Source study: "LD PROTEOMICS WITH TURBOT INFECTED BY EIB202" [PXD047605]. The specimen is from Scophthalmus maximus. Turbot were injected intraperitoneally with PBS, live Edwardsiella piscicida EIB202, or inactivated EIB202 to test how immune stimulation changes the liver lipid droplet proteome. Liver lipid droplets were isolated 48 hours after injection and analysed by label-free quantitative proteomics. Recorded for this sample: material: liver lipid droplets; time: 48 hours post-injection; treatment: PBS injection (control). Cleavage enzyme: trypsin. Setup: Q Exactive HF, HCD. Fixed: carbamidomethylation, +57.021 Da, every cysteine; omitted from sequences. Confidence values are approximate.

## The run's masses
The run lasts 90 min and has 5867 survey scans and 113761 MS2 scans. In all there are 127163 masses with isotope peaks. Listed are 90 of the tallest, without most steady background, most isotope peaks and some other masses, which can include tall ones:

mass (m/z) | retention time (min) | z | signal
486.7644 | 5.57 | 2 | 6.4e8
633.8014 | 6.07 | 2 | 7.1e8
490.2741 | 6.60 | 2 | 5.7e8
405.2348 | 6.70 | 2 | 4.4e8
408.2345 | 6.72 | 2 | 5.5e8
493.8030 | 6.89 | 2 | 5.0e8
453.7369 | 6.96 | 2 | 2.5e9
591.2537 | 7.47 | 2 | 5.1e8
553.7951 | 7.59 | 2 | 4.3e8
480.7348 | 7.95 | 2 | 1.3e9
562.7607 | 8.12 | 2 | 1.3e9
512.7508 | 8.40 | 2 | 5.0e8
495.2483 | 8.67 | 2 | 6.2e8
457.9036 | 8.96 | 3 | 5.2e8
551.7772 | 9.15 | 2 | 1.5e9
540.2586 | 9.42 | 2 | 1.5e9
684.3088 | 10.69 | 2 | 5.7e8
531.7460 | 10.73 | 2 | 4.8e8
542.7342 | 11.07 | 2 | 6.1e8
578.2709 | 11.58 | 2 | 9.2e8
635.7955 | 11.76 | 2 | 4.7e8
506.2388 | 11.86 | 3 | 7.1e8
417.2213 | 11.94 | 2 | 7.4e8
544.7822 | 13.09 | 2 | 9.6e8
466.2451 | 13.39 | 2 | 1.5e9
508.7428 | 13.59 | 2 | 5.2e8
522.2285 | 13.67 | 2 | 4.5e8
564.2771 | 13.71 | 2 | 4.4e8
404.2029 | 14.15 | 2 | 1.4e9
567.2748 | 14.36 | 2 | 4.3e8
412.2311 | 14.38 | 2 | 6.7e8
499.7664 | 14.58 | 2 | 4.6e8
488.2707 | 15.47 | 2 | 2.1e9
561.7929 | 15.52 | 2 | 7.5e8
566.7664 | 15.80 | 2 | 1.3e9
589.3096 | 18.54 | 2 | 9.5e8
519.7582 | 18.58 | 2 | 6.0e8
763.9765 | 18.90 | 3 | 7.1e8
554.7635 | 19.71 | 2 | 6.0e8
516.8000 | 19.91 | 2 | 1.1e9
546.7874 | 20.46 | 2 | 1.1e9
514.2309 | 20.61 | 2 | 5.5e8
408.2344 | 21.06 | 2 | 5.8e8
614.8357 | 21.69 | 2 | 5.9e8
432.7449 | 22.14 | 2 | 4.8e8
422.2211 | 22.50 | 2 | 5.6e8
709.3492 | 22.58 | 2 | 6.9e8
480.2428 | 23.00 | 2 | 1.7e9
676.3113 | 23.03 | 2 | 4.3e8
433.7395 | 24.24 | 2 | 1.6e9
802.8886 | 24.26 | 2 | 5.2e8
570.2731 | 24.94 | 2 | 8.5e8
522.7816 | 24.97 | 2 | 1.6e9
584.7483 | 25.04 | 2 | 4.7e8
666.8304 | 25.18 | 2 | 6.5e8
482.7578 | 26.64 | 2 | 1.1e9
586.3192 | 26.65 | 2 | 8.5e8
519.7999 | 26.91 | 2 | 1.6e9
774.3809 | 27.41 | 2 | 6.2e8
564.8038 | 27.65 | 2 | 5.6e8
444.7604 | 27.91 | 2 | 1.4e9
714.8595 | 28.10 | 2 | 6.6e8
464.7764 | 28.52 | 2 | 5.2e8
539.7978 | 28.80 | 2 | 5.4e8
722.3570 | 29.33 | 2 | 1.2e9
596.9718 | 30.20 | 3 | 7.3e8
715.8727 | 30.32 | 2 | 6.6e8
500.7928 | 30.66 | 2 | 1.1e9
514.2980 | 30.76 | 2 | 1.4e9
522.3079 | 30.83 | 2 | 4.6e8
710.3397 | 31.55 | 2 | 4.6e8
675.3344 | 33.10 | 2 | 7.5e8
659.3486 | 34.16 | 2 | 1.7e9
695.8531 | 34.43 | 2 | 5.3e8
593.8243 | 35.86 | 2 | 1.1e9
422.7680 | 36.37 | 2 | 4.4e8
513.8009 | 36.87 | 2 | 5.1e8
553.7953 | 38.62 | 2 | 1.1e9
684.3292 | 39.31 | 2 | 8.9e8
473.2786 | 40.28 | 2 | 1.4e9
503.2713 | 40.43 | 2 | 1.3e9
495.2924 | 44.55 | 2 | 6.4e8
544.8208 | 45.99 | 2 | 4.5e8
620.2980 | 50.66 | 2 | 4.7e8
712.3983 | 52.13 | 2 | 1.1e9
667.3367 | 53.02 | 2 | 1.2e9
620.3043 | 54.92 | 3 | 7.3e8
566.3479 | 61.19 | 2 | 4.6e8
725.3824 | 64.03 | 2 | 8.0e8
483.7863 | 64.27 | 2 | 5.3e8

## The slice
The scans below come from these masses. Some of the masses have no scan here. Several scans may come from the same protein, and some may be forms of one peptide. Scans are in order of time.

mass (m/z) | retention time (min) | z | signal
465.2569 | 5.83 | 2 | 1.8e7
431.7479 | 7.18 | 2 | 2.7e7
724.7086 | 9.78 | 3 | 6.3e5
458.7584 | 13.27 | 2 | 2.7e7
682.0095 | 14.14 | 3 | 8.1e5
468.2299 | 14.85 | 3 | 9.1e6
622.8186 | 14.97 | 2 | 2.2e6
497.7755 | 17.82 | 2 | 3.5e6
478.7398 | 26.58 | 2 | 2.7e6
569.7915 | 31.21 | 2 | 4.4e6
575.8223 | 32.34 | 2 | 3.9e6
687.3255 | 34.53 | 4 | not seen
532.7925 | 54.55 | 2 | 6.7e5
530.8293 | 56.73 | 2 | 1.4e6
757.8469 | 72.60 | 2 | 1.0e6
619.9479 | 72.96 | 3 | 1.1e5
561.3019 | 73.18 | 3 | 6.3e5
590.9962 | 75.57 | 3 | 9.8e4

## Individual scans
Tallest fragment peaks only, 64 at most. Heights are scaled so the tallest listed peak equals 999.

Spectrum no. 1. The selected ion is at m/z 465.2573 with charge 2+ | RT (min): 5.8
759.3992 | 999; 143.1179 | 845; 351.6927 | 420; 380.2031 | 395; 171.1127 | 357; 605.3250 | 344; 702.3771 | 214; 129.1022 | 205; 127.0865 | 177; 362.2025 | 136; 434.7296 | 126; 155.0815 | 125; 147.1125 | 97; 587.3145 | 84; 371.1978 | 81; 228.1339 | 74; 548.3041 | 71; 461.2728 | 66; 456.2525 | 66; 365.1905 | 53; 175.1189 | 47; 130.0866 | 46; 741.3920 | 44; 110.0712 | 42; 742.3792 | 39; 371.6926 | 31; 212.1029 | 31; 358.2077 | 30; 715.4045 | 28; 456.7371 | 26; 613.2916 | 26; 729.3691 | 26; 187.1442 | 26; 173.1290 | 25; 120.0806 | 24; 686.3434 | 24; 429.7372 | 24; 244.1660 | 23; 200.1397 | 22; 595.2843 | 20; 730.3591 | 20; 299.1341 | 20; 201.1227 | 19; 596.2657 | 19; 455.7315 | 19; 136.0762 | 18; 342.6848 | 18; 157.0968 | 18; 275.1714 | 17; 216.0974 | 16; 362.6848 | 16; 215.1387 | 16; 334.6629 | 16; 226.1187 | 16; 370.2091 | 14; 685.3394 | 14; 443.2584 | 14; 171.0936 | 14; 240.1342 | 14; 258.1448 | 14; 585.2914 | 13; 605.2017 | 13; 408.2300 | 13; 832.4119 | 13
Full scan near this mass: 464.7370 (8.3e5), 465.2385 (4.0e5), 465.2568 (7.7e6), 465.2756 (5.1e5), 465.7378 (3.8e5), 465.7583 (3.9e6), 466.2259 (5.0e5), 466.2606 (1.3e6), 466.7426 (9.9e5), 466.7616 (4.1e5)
Peaks accounted for: {"147.1125": "y1 +K", "275.1714": "y2 +Q", "362.2025": "y3 +S", "461.2728": "y4 +V", "548.3041": "y5 +S", "605.3250": "y6 +G", "702.3771": "y7 +P", "351.6927": "y7 2+", "759.3992": "y8 +G", "380.2031": "y8 2+", "429.7372": "y9 2+ +V", "171.1127": "b2 +AV", "228.1339": "b3 +G", "129.1022": "y1-H2O", "130.0866": "y1-NH3", "258.1448": "y2-NH3", "443.2584": "y4-H2O", "587.3145": "y6-H2O", "342.6848": "y7-H2O 2+", "741.3920": "y8-H2O", "742.3792": "y8-NH3", "371.1978": "y8-H2O 2+", "371.6926": "y8-NH3 2+", "143.1179": "a2", "200.1397": "a3", "456.2525": "p-H2O 2+", "127.0865": "int(GP-CO)", "155.0815": "int(GP)", "157.0968": "int(VG)", "212.1029": "int(GPG)", "216.0974": "int(SQ)", "299.1341": "int(GPGS)"}
Assignment: AVGPGSVSQK
Confidence in the match: 0.99

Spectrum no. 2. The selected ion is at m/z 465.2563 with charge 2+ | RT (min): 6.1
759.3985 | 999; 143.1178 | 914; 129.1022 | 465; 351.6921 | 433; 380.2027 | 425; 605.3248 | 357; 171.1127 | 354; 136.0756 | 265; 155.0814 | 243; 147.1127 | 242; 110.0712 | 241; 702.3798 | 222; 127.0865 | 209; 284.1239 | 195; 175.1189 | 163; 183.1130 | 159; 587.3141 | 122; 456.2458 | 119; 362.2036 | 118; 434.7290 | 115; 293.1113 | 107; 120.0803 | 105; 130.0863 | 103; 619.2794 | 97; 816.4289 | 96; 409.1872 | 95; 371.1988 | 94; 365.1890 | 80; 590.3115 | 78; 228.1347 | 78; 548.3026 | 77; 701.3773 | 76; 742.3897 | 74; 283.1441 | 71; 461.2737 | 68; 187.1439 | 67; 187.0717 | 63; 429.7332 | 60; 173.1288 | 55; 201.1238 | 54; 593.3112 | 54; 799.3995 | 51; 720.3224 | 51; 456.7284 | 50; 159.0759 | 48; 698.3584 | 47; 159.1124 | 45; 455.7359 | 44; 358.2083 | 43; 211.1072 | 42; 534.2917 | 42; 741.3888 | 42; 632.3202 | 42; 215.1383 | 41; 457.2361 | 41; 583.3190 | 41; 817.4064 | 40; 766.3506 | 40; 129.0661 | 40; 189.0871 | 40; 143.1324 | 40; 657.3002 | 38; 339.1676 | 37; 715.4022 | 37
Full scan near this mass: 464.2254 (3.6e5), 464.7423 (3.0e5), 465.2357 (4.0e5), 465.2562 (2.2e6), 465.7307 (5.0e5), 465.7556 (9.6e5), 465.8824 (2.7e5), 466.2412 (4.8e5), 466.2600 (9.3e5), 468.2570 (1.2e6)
The same precursor as scan 1 and at about the same time. The peaks in common include scan 1's y4, y5, y6, y7, y7 2+, y8, y8 2+ and y9 2+.
Peaks accounted for: {"147.1127": "y1 +K", "362.2036": "y3 +SQ", "461.2737": "y4 +V", "548.3026": "y5 +S", "605.3248": "y6 +G", "702.3798": "y7 +P", "351.6921": "y7 2+", "759.3985": "y8 +G", "380.2027": "y8 2+", "429.7332": "y9 2+ +V", "171.1127": "b2 +AV", "228.1347": "b3 +G", "129.1022": "y1-H2O", "130.0863": "y1-NH3", "587.3141": "y6-H2O", "741.3888": "y8-H2O", "371.1988": "y8-H2O 2+", "143.1178": "a2", "456.2458": "p-H2O 2+", "127.0865": "int(GP-CO)", "155.0814": "int(GP)"}
Assignment: AVGPGSVSQK
Confidence in the match: 0.99

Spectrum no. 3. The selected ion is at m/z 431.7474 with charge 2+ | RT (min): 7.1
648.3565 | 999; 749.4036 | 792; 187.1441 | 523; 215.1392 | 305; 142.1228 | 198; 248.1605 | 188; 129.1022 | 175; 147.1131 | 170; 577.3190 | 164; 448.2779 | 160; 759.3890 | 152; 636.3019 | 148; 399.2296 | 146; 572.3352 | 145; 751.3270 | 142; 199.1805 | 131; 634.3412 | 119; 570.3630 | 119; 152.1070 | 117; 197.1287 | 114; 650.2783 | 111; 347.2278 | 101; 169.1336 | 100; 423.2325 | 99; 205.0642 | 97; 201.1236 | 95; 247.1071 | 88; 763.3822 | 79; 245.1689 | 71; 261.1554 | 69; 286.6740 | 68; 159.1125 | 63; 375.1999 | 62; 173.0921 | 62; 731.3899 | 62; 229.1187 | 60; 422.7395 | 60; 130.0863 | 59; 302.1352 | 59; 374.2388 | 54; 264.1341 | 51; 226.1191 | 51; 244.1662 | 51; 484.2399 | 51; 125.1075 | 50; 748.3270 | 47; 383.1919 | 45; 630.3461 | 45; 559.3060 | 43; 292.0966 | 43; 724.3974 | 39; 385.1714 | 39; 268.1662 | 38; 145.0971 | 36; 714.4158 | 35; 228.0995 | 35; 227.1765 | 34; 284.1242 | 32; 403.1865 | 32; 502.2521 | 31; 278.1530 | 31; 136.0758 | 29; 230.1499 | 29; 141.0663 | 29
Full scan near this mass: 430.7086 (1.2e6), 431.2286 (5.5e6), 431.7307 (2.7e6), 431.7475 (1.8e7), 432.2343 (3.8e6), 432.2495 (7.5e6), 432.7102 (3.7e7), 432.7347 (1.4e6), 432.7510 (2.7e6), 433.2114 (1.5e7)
Peaks accounted for: {"147.1131": "y1 +K", "248.1605": "y2 +T", "347.2278": "y3 +V", "448.2779": "y4 +T", "577.3190": "y5 +E", "648.3565": "y6 +A", "749.4036": "y7 +T", "215.1392": "b2 +LT", "129.1022": "y1-H2O", "130.0863": "y1-NH3", "230.1499": "y2-H2O", "559.3060": "y5-H2O", "630.3461": "y6-H2O", "731.3899": "y7-H2O", "197.1287": "b2-H2O", "268.1662": "b3-H2O", "187.1441": "a2", "422.7395": "p-H2O 2+", "423.2325": "p-NH3 2+", "145.0971": "int(TA-CO)", "173.0921": "int(TA)", "201.1236": "int(TV)", "284.1242": "int(TAE-H2O)", "302.1352": "int(TAE)"}
Assignment: LTAETVTK
Confidence in the match: 0.99
Probable second peptide in the scan: M(ox)GSPVLNK/2 at m/z 431.23, with b2 205.0642, y2 261.1554, b3 292.0966, y3 374.2388, y5 570.3630, y7 714.4158

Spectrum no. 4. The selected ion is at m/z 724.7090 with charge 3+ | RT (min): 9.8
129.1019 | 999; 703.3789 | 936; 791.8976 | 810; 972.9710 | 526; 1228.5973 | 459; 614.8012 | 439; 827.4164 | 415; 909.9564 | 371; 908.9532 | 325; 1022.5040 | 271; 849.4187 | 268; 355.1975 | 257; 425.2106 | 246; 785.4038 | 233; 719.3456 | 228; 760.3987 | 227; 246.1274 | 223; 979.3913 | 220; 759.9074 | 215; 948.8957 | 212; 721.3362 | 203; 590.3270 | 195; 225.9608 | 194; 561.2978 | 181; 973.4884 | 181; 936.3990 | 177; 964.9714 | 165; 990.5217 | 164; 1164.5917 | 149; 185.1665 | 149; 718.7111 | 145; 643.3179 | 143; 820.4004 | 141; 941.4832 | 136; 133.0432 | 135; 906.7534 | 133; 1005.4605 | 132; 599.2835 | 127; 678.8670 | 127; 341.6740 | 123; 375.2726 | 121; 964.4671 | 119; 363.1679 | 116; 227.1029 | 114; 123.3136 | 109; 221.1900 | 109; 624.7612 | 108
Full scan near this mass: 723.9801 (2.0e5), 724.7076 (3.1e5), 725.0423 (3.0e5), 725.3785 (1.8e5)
Peaks accounted for: {"849.4187": "y7", "425.2106": "y7 2+", "1228.5973": "y11", "614.8012": "y11 2+", "791.8976": "y14 2+ +PEK", "827.4164": "y15 2+ +A", "908.9532": "y16 2+ +Y", "972.9710": "y17 2+ +Q", "1022.5040": "y18 2+ +V", "590.3270": "b5", "1164.5917": "y11-CH4SO", "964.4671": "y17-NH3 2+", "703.3789": "p-CH4SO 3+", "718.7111": "p-H2O 3+", "355.1975": "int(PEK)", "363.1679": "int(QYA)", "964.9714": "y17-NH3 2+ isotope"}
Assignment: KVQYAPEKPGPQPM(ox)VETTR
Confidence in the match: 0.90

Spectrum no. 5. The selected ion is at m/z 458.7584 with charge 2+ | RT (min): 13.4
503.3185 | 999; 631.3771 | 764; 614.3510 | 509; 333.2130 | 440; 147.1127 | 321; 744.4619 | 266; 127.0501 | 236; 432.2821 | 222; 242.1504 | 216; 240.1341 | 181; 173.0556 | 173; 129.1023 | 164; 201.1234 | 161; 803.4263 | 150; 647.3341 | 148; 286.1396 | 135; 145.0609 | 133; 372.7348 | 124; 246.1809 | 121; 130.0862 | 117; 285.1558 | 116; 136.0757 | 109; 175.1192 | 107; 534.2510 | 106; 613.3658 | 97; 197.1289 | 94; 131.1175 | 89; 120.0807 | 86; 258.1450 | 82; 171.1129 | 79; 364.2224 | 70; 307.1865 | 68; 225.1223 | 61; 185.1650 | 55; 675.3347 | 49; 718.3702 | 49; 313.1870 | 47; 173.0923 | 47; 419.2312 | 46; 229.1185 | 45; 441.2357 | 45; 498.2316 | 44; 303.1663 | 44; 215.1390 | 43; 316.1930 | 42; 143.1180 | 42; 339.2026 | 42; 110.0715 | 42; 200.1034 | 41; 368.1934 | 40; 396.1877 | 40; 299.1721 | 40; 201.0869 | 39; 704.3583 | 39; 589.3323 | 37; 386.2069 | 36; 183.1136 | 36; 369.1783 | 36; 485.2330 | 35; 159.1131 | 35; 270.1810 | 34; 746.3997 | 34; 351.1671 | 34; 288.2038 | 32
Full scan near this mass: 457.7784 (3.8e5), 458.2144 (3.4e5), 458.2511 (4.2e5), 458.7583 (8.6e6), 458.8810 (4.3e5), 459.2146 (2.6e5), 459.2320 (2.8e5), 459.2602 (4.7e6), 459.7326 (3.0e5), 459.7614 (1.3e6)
Peaks accounted for: {"147.1127": "y1 +K", "246.1809": "y2 +V", "333.2130": "y3 +S", "432.2821": "y4 +V", "503.3185": "y5 +A", "631.3771": "y6 +Q", "316.1930": "y6 2+", "744.4619": "y7 +L", "372.7348": "y7 2+", "173.0556": "b2 +GD", "286.1396": "b3 +L", "485.2330": "b5 +QA", "129.1023": "y1-H2O", "130.0862": "y1-NH3", "613.3658": "y6-H2O", "614.3510": "y6-NH3", "307.1865": "y6-H2O 2+", "364.2224": "y7-NH3 2+", "396.1877": "b4-H2O", "145.0609": "a2", "258.1450": "a3", "143.1180": "int(AV-CO)", "171.1129": "int(AV)", "200.1034": "int(QA)", "201.1234": "int(DL-CO)", "229.1185": "int(DL)", "242.1504": "int(LQ)", "299.1721": "int(QAV)", "313.1870": "int(LQA)"}
Assignment: GDLQAVSVK
Confidence in the match: 0.99

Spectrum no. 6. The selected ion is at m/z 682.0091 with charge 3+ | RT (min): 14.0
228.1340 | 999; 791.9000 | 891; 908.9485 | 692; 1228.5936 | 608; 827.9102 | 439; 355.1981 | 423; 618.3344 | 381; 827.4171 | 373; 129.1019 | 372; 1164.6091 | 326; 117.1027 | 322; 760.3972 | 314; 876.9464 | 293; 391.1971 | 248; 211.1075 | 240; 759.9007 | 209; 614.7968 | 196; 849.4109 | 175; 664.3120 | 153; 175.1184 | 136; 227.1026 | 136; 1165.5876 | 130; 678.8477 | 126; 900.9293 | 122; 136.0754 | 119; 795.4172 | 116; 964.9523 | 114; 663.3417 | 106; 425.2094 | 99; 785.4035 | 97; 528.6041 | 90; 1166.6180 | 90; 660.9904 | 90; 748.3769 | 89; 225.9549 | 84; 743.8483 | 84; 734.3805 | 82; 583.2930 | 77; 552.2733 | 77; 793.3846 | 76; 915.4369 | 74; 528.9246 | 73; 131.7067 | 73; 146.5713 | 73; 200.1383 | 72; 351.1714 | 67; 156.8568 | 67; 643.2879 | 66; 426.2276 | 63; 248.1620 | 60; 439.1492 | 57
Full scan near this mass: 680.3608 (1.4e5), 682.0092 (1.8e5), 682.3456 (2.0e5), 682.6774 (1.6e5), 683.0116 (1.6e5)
Relative to scan 4, this peptide measures about 128.10 Da lighter. The peaks in common include that scan's y7, y7 2+, y11, y11 2+, y14 2+, y15 2+ and y16 2+.
Peaks accounted for: {"175.1184": "y1 +R", "849.4109": "y7", "425.2094": "y7 2+", "1228.5936": "y11", "614.7968": "y11 2+", "678.8477": "y12 2+ +K", "791.9000": "y14 2+ +PE", "827.4171": "y15 2+ +A", "908.9485": "y16 2+ +Y", "228.1340": "b2 +VQ", "391.1971": "b3 +Y", "759.9007": "y14-CH4SO 2+", "795.4172": "y15-CH4SO 2+", "876.9464": "y16-CH4SO 2+", "211.1075": "b2-NH3", "200.1383": "a2", "227.1026": "int(PE)", "355.1981": "int(PEK)", "136.0754": "imm Y", "760.3972": "y14-CH4SO 2+ isotope"}
Assignment: VQYAPEKPGPQPM(ox)VETTR
Confidence in the match: 0.90

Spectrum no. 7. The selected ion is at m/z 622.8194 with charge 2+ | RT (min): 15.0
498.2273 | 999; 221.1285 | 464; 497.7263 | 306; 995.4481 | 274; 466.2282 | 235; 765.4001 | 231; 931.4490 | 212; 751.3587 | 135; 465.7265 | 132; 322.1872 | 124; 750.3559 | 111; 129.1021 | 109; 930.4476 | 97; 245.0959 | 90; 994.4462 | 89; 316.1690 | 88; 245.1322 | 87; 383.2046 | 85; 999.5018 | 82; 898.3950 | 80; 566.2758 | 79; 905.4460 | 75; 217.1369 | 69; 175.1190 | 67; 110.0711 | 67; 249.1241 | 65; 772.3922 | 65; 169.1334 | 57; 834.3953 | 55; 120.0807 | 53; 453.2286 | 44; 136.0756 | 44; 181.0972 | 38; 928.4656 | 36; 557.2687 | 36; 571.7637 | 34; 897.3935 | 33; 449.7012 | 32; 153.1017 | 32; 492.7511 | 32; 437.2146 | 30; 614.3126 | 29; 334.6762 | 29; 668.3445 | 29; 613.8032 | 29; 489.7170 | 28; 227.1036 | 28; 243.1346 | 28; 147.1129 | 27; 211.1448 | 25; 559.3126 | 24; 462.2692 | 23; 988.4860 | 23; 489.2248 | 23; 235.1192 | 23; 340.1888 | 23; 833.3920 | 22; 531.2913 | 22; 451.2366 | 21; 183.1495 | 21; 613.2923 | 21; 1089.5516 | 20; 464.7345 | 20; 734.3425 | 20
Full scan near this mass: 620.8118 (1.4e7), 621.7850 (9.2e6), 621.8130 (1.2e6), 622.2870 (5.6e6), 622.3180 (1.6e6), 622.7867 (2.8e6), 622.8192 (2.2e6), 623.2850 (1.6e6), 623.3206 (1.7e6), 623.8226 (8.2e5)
Peaks accounted for: {"905.4460": "y8", "453.2286": "y8 2+", "566.2758": "y10 2+ +PE", "211.1448": "b2 +LP", "340.1888": "b3 +E", "492.7511": "b9 2+", "557.2687": "b10 2+ +E", "243.1346": "y2-H2O", "183.1495": "a2", "613.8032": "p-H2O 2+", "614.3126": "p-NH3 2+", "110.0711": "imm H"}
Assignment: LPEPHSSVHEL
Confidence in the match: 0.90

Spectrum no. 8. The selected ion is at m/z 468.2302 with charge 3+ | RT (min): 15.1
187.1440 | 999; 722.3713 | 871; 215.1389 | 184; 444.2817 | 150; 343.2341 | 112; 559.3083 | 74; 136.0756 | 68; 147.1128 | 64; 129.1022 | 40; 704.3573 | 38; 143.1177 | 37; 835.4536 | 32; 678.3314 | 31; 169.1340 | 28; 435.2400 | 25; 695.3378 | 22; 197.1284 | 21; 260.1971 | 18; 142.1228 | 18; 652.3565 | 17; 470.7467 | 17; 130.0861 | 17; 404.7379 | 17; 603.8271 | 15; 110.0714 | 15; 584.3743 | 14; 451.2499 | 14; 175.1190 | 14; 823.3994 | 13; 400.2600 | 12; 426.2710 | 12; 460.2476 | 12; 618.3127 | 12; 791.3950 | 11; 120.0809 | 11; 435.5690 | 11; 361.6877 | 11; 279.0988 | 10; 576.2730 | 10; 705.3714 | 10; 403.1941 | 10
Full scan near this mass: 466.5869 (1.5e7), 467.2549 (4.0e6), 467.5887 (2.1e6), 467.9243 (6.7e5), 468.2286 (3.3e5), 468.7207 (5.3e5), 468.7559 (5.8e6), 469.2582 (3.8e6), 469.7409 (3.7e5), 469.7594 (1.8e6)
Peaks accounted for: none made
Assignment: not identified

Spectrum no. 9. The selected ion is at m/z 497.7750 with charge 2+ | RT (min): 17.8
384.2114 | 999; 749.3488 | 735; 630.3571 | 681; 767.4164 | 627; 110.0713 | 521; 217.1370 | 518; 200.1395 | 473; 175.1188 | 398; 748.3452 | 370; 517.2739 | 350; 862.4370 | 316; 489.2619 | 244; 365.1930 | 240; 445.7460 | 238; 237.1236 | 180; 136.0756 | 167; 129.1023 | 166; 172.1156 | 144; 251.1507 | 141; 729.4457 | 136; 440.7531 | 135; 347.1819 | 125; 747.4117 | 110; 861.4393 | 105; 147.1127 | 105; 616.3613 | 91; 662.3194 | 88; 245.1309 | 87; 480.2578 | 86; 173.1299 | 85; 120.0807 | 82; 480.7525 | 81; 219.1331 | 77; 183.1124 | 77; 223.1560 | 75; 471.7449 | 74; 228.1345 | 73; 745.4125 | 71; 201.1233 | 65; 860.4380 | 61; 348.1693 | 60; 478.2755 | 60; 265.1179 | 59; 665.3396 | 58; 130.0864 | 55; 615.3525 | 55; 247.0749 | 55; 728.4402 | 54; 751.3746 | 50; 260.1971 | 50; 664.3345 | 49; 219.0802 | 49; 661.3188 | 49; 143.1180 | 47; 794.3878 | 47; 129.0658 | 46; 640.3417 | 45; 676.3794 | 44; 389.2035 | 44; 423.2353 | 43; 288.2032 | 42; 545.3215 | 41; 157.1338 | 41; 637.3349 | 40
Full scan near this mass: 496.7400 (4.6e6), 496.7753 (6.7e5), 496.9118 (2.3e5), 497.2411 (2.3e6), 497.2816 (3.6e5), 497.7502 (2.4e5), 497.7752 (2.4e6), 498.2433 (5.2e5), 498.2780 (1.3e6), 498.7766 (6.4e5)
Peaks accounted for: {"175.1188": "y1 +R", "517.2739": "y4 +NLD", "630.3571": "y5 +L", "767.4164": "y6 +H", "384.2114": "y6 2+", "440.7531": "y7 2+ +L", "228.1345": "b2 +NL", "365.1930": "b3 +H", "478.2755": "b4 +L", "347.1819": "b3-H2O", "348.1693": "b3-NH3", "200.1395": "a2", "489.2619": "p-NH3 2+", "223.1560": "int(LH-CO)", "251.1507": "int(LH)", "110.0713": "imm H"}
Assignment: NLHLNLDR
Confidence in the match: 0.99

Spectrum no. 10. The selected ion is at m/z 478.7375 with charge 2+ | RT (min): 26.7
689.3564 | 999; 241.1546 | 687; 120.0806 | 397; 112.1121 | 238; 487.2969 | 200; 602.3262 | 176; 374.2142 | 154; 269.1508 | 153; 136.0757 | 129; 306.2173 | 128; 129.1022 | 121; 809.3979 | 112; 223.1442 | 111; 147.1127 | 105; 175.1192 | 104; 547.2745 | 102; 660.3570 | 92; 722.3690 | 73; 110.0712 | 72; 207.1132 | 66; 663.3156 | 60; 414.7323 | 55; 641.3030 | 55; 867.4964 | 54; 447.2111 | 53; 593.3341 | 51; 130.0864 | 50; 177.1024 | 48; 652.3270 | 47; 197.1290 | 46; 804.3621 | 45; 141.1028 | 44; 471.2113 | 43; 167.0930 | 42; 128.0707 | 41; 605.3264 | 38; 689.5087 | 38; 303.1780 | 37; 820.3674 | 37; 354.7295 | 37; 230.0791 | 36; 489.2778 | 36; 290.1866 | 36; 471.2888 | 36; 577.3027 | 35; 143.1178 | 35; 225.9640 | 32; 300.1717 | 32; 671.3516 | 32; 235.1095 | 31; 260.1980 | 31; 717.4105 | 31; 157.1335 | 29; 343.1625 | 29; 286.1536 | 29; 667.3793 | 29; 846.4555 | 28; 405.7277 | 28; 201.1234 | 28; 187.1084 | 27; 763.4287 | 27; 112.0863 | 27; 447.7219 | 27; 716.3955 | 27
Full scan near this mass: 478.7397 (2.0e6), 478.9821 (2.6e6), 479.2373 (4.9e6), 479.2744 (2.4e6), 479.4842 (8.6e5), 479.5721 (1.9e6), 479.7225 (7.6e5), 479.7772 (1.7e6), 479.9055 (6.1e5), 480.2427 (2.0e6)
Peaks accounted for: {"147.1127": "y1 +K", "260.1980": "y2 +I", "593.3341": "y5 +FGE", "722.3690": "y6 +E", "809.3979": "y7 +S", "235.1095": "b2 +FS", "129.1022": "y1-H2O", "130.0864": "y1-NH3", "207.1132": "a2", "120.0806": "imm F"}
Assignment: FSEFGEIK
Confidence in the match: 0.90

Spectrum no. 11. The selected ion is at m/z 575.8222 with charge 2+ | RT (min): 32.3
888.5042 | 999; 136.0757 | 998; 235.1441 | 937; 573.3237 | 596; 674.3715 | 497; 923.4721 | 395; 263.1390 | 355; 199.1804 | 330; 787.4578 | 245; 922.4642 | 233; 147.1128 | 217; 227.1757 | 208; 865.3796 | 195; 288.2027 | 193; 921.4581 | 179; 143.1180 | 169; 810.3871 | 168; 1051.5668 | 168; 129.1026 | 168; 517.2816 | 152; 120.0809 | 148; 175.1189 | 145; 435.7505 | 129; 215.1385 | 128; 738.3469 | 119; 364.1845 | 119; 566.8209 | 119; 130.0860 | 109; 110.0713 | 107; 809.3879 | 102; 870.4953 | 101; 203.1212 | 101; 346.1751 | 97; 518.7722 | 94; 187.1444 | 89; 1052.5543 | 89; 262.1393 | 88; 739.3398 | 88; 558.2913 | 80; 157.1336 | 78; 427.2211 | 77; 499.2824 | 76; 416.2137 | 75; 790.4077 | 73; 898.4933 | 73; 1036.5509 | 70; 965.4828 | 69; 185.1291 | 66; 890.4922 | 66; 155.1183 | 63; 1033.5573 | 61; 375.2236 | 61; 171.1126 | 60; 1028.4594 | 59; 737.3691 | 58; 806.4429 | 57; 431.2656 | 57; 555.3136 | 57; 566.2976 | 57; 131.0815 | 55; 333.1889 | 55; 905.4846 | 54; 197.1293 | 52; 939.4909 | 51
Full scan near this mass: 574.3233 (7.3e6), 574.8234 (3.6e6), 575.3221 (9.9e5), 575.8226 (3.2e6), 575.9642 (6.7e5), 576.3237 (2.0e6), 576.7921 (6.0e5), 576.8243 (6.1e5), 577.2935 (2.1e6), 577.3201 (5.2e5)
Peaks accounted for: {"147.1128": "y1 +K", "262.1393": "y2 +D", "375.2236": "y3 +L", "573.3237": "y5 +PT", "674.3715": "y6 +T", "787.4578": "y7 +L", "888.5042": "y8 +T", "1051.5668": "y9 +Y", "263.1390": "b2 +VY", "364.1845": "b3 +T", "129.1026": "y1-H2O", "130.0860": "y1-NH3", "555.3136": "y5-H2O", "870.4953": "y8-H2O", "435.7505": "y8-H2O 2+", "1033.5573": "y9-H2O", "517.2816": "y9-H2O 2+", "346.1751": "b3-H2O", "235.1441": "a2", "566.8209": "p-H2O 2+", "187.1444": "int(TL-CO)", "197.1293": "int(TL-H2O)", "215.1385": "int(TL)", "427.2211": "int(PTLD)", "136.0757": "imm Y"}
Assignment: VYTLTPTLDK
Confidence in the match: 0.99

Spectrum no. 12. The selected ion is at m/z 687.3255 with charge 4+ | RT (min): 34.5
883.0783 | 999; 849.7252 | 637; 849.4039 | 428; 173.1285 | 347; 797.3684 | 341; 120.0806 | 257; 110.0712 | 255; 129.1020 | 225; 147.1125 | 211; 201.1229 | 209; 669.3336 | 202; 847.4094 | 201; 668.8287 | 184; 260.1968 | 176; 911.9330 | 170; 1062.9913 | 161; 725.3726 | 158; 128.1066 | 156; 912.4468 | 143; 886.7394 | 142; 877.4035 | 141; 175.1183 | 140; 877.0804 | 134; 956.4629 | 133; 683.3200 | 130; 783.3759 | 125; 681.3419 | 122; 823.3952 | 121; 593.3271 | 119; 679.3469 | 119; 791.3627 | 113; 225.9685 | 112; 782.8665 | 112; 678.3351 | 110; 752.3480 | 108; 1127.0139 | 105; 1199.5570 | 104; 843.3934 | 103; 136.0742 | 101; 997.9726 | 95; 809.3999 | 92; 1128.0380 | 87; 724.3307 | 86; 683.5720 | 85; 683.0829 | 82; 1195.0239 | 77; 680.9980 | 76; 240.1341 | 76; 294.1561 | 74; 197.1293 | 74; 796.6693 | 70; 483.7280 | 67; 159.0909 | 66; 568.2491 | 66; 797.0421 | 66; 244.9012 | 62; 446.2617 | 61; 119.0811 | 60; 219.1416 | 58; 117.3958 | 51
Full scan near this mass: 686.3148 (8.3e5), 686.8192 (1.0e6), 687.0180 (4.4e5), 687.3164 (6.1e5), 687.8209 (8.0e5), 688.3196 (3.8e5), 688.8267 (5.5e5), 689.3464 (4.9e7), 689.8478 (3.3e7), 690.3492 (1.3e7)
Against scan 10, this peptide measures about 1789.81 Da heavier. Shared peaks include that scan's y1, y2, y5 and y7.
Peaks accounted for: {"147.1125": "y1 +K", "260.1968": "y2 +I", "446.2617": "y4 +GE", "593.3271": "y5 +F", "809.3999": "y7 +SE", "956.4629": "y8 +F", "668.8287": "y11 2+ +HDK", "725.3726": "y12 2+ +I", "847.4094": "y14 2+ +ED", "911.9330": "y15 2+ +E", "997.9726": "y17 2+ +AT", "1127.0139": "y19 2+ +EE", "797.3684": "y20 3+ +H", "849.4039": "y22 3+ +GV", "883.0783": "y23 3+ +T", "201.1229": "b2 +VT", "752.3480": "b7", "823.3952": "b8 +A", "129.1020": "y1-H2O", "240.1341": "b3-H2O", "173.1285": "a2", "683.0829": "p-NH3 4+", "294.1561": "int(GVH)", "110.0712": "imm H", "120.0806": "imm F", "669.3336": "y11 2+ isotope"}
Assignment: VTGVHEEATEEDIHDKFSEFGEIK
Confidence in the match: 0.99

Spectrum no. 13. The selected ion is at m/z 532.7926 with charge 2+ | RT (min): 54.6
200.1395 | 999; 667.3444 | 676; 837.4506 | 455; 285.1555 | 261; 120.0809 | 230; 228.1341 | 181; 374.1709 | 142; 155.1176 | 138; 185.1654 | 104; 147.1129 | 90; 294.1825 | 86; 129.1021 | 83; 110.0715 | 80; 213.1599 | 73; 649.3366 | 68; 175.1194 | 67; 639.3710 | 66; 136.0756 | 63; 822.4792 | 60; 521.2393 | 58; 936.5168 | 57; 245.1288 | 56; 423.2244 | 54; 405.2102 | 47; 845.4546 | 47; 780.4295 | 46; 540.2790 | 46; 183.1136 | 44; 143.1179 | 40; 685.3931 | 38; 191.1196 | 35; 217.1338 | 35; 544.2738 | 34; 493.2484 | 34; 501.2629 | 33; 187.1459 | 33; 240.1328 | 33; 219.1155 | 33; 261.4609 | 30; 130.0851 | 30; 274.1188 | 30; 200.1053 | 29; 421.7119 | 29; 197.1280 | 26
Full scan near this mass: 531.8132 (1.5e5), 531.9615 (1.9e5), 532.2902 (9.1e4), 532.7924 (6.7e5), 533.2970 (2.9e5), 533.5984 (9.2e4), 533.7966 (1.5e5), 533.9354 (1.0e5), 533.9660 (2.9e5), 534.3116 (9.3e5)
Peaks accounted for: {"147.1129": "y1 +K", "294.1825": "y2 +F", "780.4295": "y8", "837.4506": "y9 +G", "936.5168": "y10 +V", "228.1341": "b2 +QV", "285.1555": "b3 +G", "129.1021": "y1-H2O", "130.0851": "y1-NH3", "667.3444": "b8-NH3", "200.1395": "a2", "200.1053": "int(GAA)", "120.0809": "imm F"}
Assignment: QVGSGAAISFK
Confidence in the match: 0.60

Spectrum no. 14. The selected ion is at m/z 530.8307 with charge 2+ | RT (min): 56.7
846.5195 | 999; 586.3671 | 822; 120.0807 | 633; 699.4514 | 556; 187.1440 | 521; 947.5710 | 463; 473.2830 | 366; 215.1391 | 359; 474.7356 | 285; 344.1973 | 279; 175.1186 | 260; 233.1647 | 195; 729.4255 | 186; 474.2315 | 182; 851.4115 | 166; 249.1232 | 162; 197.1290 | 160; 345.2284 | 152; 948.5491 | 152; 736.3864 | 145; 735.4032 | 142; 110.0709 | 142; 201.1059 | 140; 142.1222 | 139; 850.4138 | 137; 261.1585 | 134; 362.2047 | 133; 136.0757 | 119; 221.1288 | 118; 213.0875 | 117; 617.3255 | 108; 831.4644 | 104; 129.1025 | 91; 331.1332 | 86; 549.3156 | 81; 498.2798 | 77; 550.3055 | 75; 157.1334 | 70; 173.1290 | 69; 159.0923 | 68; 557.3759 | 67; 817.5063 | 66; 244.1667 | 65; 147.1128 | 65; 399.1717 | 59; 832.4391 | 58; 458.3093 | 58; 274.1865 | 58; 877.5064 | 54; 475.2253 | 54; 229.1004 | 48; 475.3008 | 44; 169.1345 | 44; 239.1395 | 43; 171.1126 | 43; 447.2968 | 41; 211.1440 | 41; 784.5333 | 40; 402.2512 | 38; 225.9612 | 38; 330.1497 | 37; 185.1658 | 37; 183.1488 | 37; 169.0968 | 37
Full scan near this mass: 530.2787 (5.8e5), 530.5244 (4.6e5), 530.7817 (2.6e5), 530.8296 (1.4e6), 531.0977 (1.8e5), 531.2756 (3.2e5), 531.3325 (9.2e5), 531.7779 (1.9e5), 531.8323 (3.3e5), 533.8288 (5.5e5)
Peaks accounted for: {"175.1186": "y1 +R", "274.1865": "y2 +V", "345.2284": "y3 +A", "473.2830": "y4 +Q", "586.3671": "y5 +L", "699.4514": "y6 +L", "846.5195": "y7 +F", "947.5710": "y8 +T", "215.1391": "b2 +IT", "362.2047": "b3 +F", "197.1290": "b2-H2O", "344.1973": "b3-H2O", "187.1440": "a2", "171.1126": "int(AV)", "221.1288": "int(TF-CO)", "233.1647": "int(FL-CO)", "249.1232": "int(TF)", "261.1585": "int(FL)", "120.0807": "imm F"}
Assignment: ITFLLQAVR
Confidence in the match: 0.99

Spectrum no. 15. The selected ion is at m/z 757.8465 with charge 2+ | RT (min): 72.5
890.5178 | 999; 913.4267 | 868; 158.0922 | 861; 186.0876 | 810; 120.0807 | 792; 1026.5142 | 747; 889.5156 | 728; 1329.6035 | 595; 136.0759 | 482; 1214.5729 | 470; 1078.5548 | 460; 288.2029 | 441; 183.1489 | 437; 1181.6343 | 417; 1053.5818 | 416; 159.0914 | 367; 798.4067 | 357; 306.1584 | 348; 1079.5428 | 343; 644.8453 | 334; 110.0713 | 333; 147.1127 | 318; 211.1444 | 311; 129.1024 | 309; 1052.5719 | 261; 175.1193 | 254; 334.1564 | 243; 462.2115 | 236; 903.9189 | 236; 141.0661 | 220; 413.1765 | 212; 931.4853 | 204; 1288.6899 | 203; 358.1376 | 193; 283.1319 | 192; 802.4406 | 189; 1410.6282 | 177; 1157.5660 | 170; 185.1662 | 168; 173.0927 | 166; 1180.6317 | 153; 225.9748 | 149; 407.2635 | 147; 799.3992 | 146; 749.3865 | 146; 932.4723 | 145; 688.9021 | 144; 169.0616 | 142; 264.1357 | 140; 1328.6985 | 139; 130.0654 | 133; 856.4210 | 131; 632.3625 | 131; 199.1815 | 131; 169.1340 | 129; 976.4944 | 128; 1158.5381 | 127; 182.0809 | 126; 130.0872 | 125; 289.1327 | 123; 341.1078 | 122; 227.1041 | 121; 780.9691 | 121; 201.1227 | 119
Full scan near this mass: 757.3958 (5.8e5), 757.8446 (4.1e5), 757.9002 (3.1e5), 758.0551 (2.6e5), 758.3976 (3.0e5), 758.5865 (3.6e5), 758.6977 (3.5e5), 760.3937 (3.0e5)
Peaks accounted for: {"147.1127": "y1 +K", "407.2635": "y3 +FL", "798.4067": "y6 +FDE", "913.4267": "y7 +D", "1026.5142": "y8 +L", "1157.5660": "y9 +M", "1214.5729": "y10 +G", "1329.6035": "y11 +D", "186.0876": "b2 +NA", "358.1376": "b4 +DG", "129.1024": "y1-H2O", "130.0872": "y1-NH3", "169.0616": "b2-NH3", "341.1078": "b4-NH3", "158.0922": "a2", "120.0807": "imm F"}
Assignment: NADGMLDFDEFLK
Confidence in the match: 0.99
Probable second peptide in the scan: ILPIFEGTNEILR/2 at m/z 757.93, with y1 175.1193, y2 288.2029, y7 802.4406, y8 931.4853, y9 1078.5548, y11 1288.6899

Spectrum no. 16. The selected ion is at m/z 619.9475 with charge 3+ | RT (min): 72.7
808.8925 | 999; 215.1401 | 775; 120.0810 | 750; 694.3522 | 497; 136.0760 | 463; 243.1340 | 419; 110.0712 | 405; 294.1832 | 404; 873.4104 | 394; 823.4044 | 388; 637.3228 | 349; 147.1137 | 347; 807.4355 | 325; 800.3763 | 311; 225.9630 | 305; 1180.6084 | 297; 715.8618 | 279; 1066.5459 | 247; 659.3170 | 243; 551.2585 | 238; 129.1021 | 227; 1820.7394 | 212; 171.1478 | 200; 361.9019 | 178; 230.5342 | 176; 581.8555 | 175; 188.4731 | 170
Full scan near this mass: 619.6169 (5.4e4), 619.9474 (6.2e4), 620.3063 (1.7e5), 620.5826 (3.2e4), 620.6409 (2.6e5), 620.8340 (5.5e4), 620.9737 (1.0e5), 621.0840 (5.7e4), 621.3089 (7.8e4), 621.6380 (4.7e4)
Peaks accounted for: none made
Assignment: not identified

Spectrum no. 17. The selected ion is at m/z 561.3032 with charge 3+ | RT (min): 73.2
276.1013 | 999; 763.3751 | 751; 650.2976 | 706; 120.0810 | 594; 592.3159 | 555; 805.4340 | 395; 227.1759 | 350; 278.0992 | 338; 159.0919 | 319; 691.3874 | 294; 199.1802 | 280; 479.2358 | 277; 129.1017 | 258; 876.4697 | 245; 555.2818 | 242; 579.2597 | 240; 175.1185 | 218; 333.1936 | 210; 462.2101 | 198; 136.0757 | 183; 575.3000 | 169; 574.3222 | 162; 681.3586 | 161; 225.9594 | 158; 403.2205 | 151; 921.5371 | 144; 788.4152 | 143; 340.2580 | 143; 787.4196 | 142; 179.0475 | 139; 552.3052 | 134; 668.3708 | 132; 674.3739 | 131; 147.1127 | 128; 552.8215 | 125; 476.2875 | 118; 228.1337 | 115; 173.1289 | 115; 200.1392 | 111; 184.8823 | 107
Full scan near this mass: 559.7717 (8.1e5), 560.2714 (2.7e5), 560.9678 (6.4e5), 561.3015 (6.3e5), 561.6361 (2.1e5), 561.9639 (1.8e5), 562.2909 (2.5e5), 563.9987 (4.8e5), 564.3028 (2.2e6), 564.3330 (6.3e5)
Peaks accounted for: none made
Assignment: unknown
Some peaks fit a peptide that may have been co-isolated: QHGGVIVNIIADMWK/3 at m/z 560.97, with y1 147.1127, y2 333.1936, b5 479.2358, y4 579.2597, b6 592.3159, y5 650.2976, b7 691.3874, b8 805.4340, y7 876.4697

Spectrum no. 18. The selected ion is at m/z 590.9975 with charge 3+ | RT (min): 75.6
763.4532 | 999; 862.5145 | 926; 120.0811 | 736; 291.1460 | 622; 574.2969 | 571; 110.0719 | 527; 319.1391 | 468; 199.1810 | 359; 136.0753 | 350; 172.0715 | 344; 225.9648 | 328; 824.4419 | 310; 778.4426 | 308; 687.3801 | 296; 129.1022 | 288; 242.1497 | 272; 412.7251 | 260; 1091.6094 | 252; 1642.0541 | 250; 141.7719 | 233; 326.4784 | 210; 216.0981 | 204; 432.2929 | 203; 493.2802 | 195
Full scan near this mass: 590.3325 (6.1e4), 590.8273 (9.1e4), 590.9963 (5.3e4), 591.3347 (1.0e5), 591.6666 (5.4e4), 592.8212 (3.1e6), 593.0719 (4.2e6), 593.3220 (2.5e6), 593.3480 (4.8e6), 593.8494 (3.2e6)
Peaks accounted for: none made
Assignment: no peptide assigned

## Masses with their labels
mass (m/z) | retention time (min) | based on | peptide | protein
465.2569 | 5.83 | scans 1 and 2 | AVGPGSVSQK | 10 kDa heat shock protein, mitochondrial (A0A2U9CBV2)
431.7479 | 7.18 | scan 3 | LTAETVTK | 10 kDa heat shock protein, mitochondrial (A0A2U9CBV2)
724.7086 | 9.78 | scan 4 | KVQYAPEKPGPQPM(ox)VETTR | Arrestin C-terminal-like domain-containing protein (A0A8D3DCR2)
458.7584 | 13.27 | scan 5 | GDLQAVSVK | 10 kDa heat shock protein, mitochondrial (A0A2U9CBV2)
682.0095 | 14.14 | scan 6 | VQYAPEKPGPQPM(ox)VETTR | Arrestin C-terminal-like domain-containing protein (A0A8D3DCR2)
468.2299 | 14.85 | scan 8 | unknown | -
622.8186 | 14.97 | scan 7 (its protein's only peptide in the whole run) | LPEPHSSVHEL | pm20d1.2 (rests on one peptide)
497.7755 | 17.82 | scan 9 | NLHLNLDR | rbm8a
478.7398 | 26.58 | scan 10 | FSEFGEIK | rbm8a
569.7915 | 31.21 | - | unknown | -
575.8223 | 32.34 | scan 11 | VYTLTPTLDK | Arrestin C-terminal-like domain-containing protein (A0A8D3DCR2)
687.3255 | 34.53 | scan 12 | VTGVHEEATEEDIHDKFSEFGEIK | rbm8a
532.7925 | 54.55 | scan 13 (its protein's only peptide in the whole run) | QVGSGAAISFK (uncertain) | APOA1BP, if the peptide is right (rests on one peptide)
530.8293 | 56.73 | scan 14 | ITFLLQAVR | kpnb3
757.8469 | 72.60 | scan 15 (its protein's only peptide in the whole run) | NADGMLDFDEFLK | Troponin C, skeletal muscle (A0A2U9C099) (rests on one peptide)
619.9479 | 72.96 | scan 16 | unknown | -
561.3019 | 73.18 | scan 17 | unknown | -
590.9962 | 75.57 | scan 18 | unknown | -

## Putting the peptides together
- Scans 1, 2, 3 and 5: 3 peptides of 10 kDa heat shock protein, mitochondrial (SMAX5B_010232, A0A2U9CBV2). These scans cover residues 32-39 and 59-77 of its 113 residues.
- Scans 4, 6 and 11: 3 peptides of Arrestin C-terminal-like domain-containing protein (LOC118300245, A0A8D3DCR2). These scans cover residues 170-188 and 290-299 of its 424 residues.
- Scans 9, 10 and 12: 3 peptides of RNA-binding protein 8A (rbm8a, A0A2U9CG86). These scans cover residues 77-108 of its 175 residues.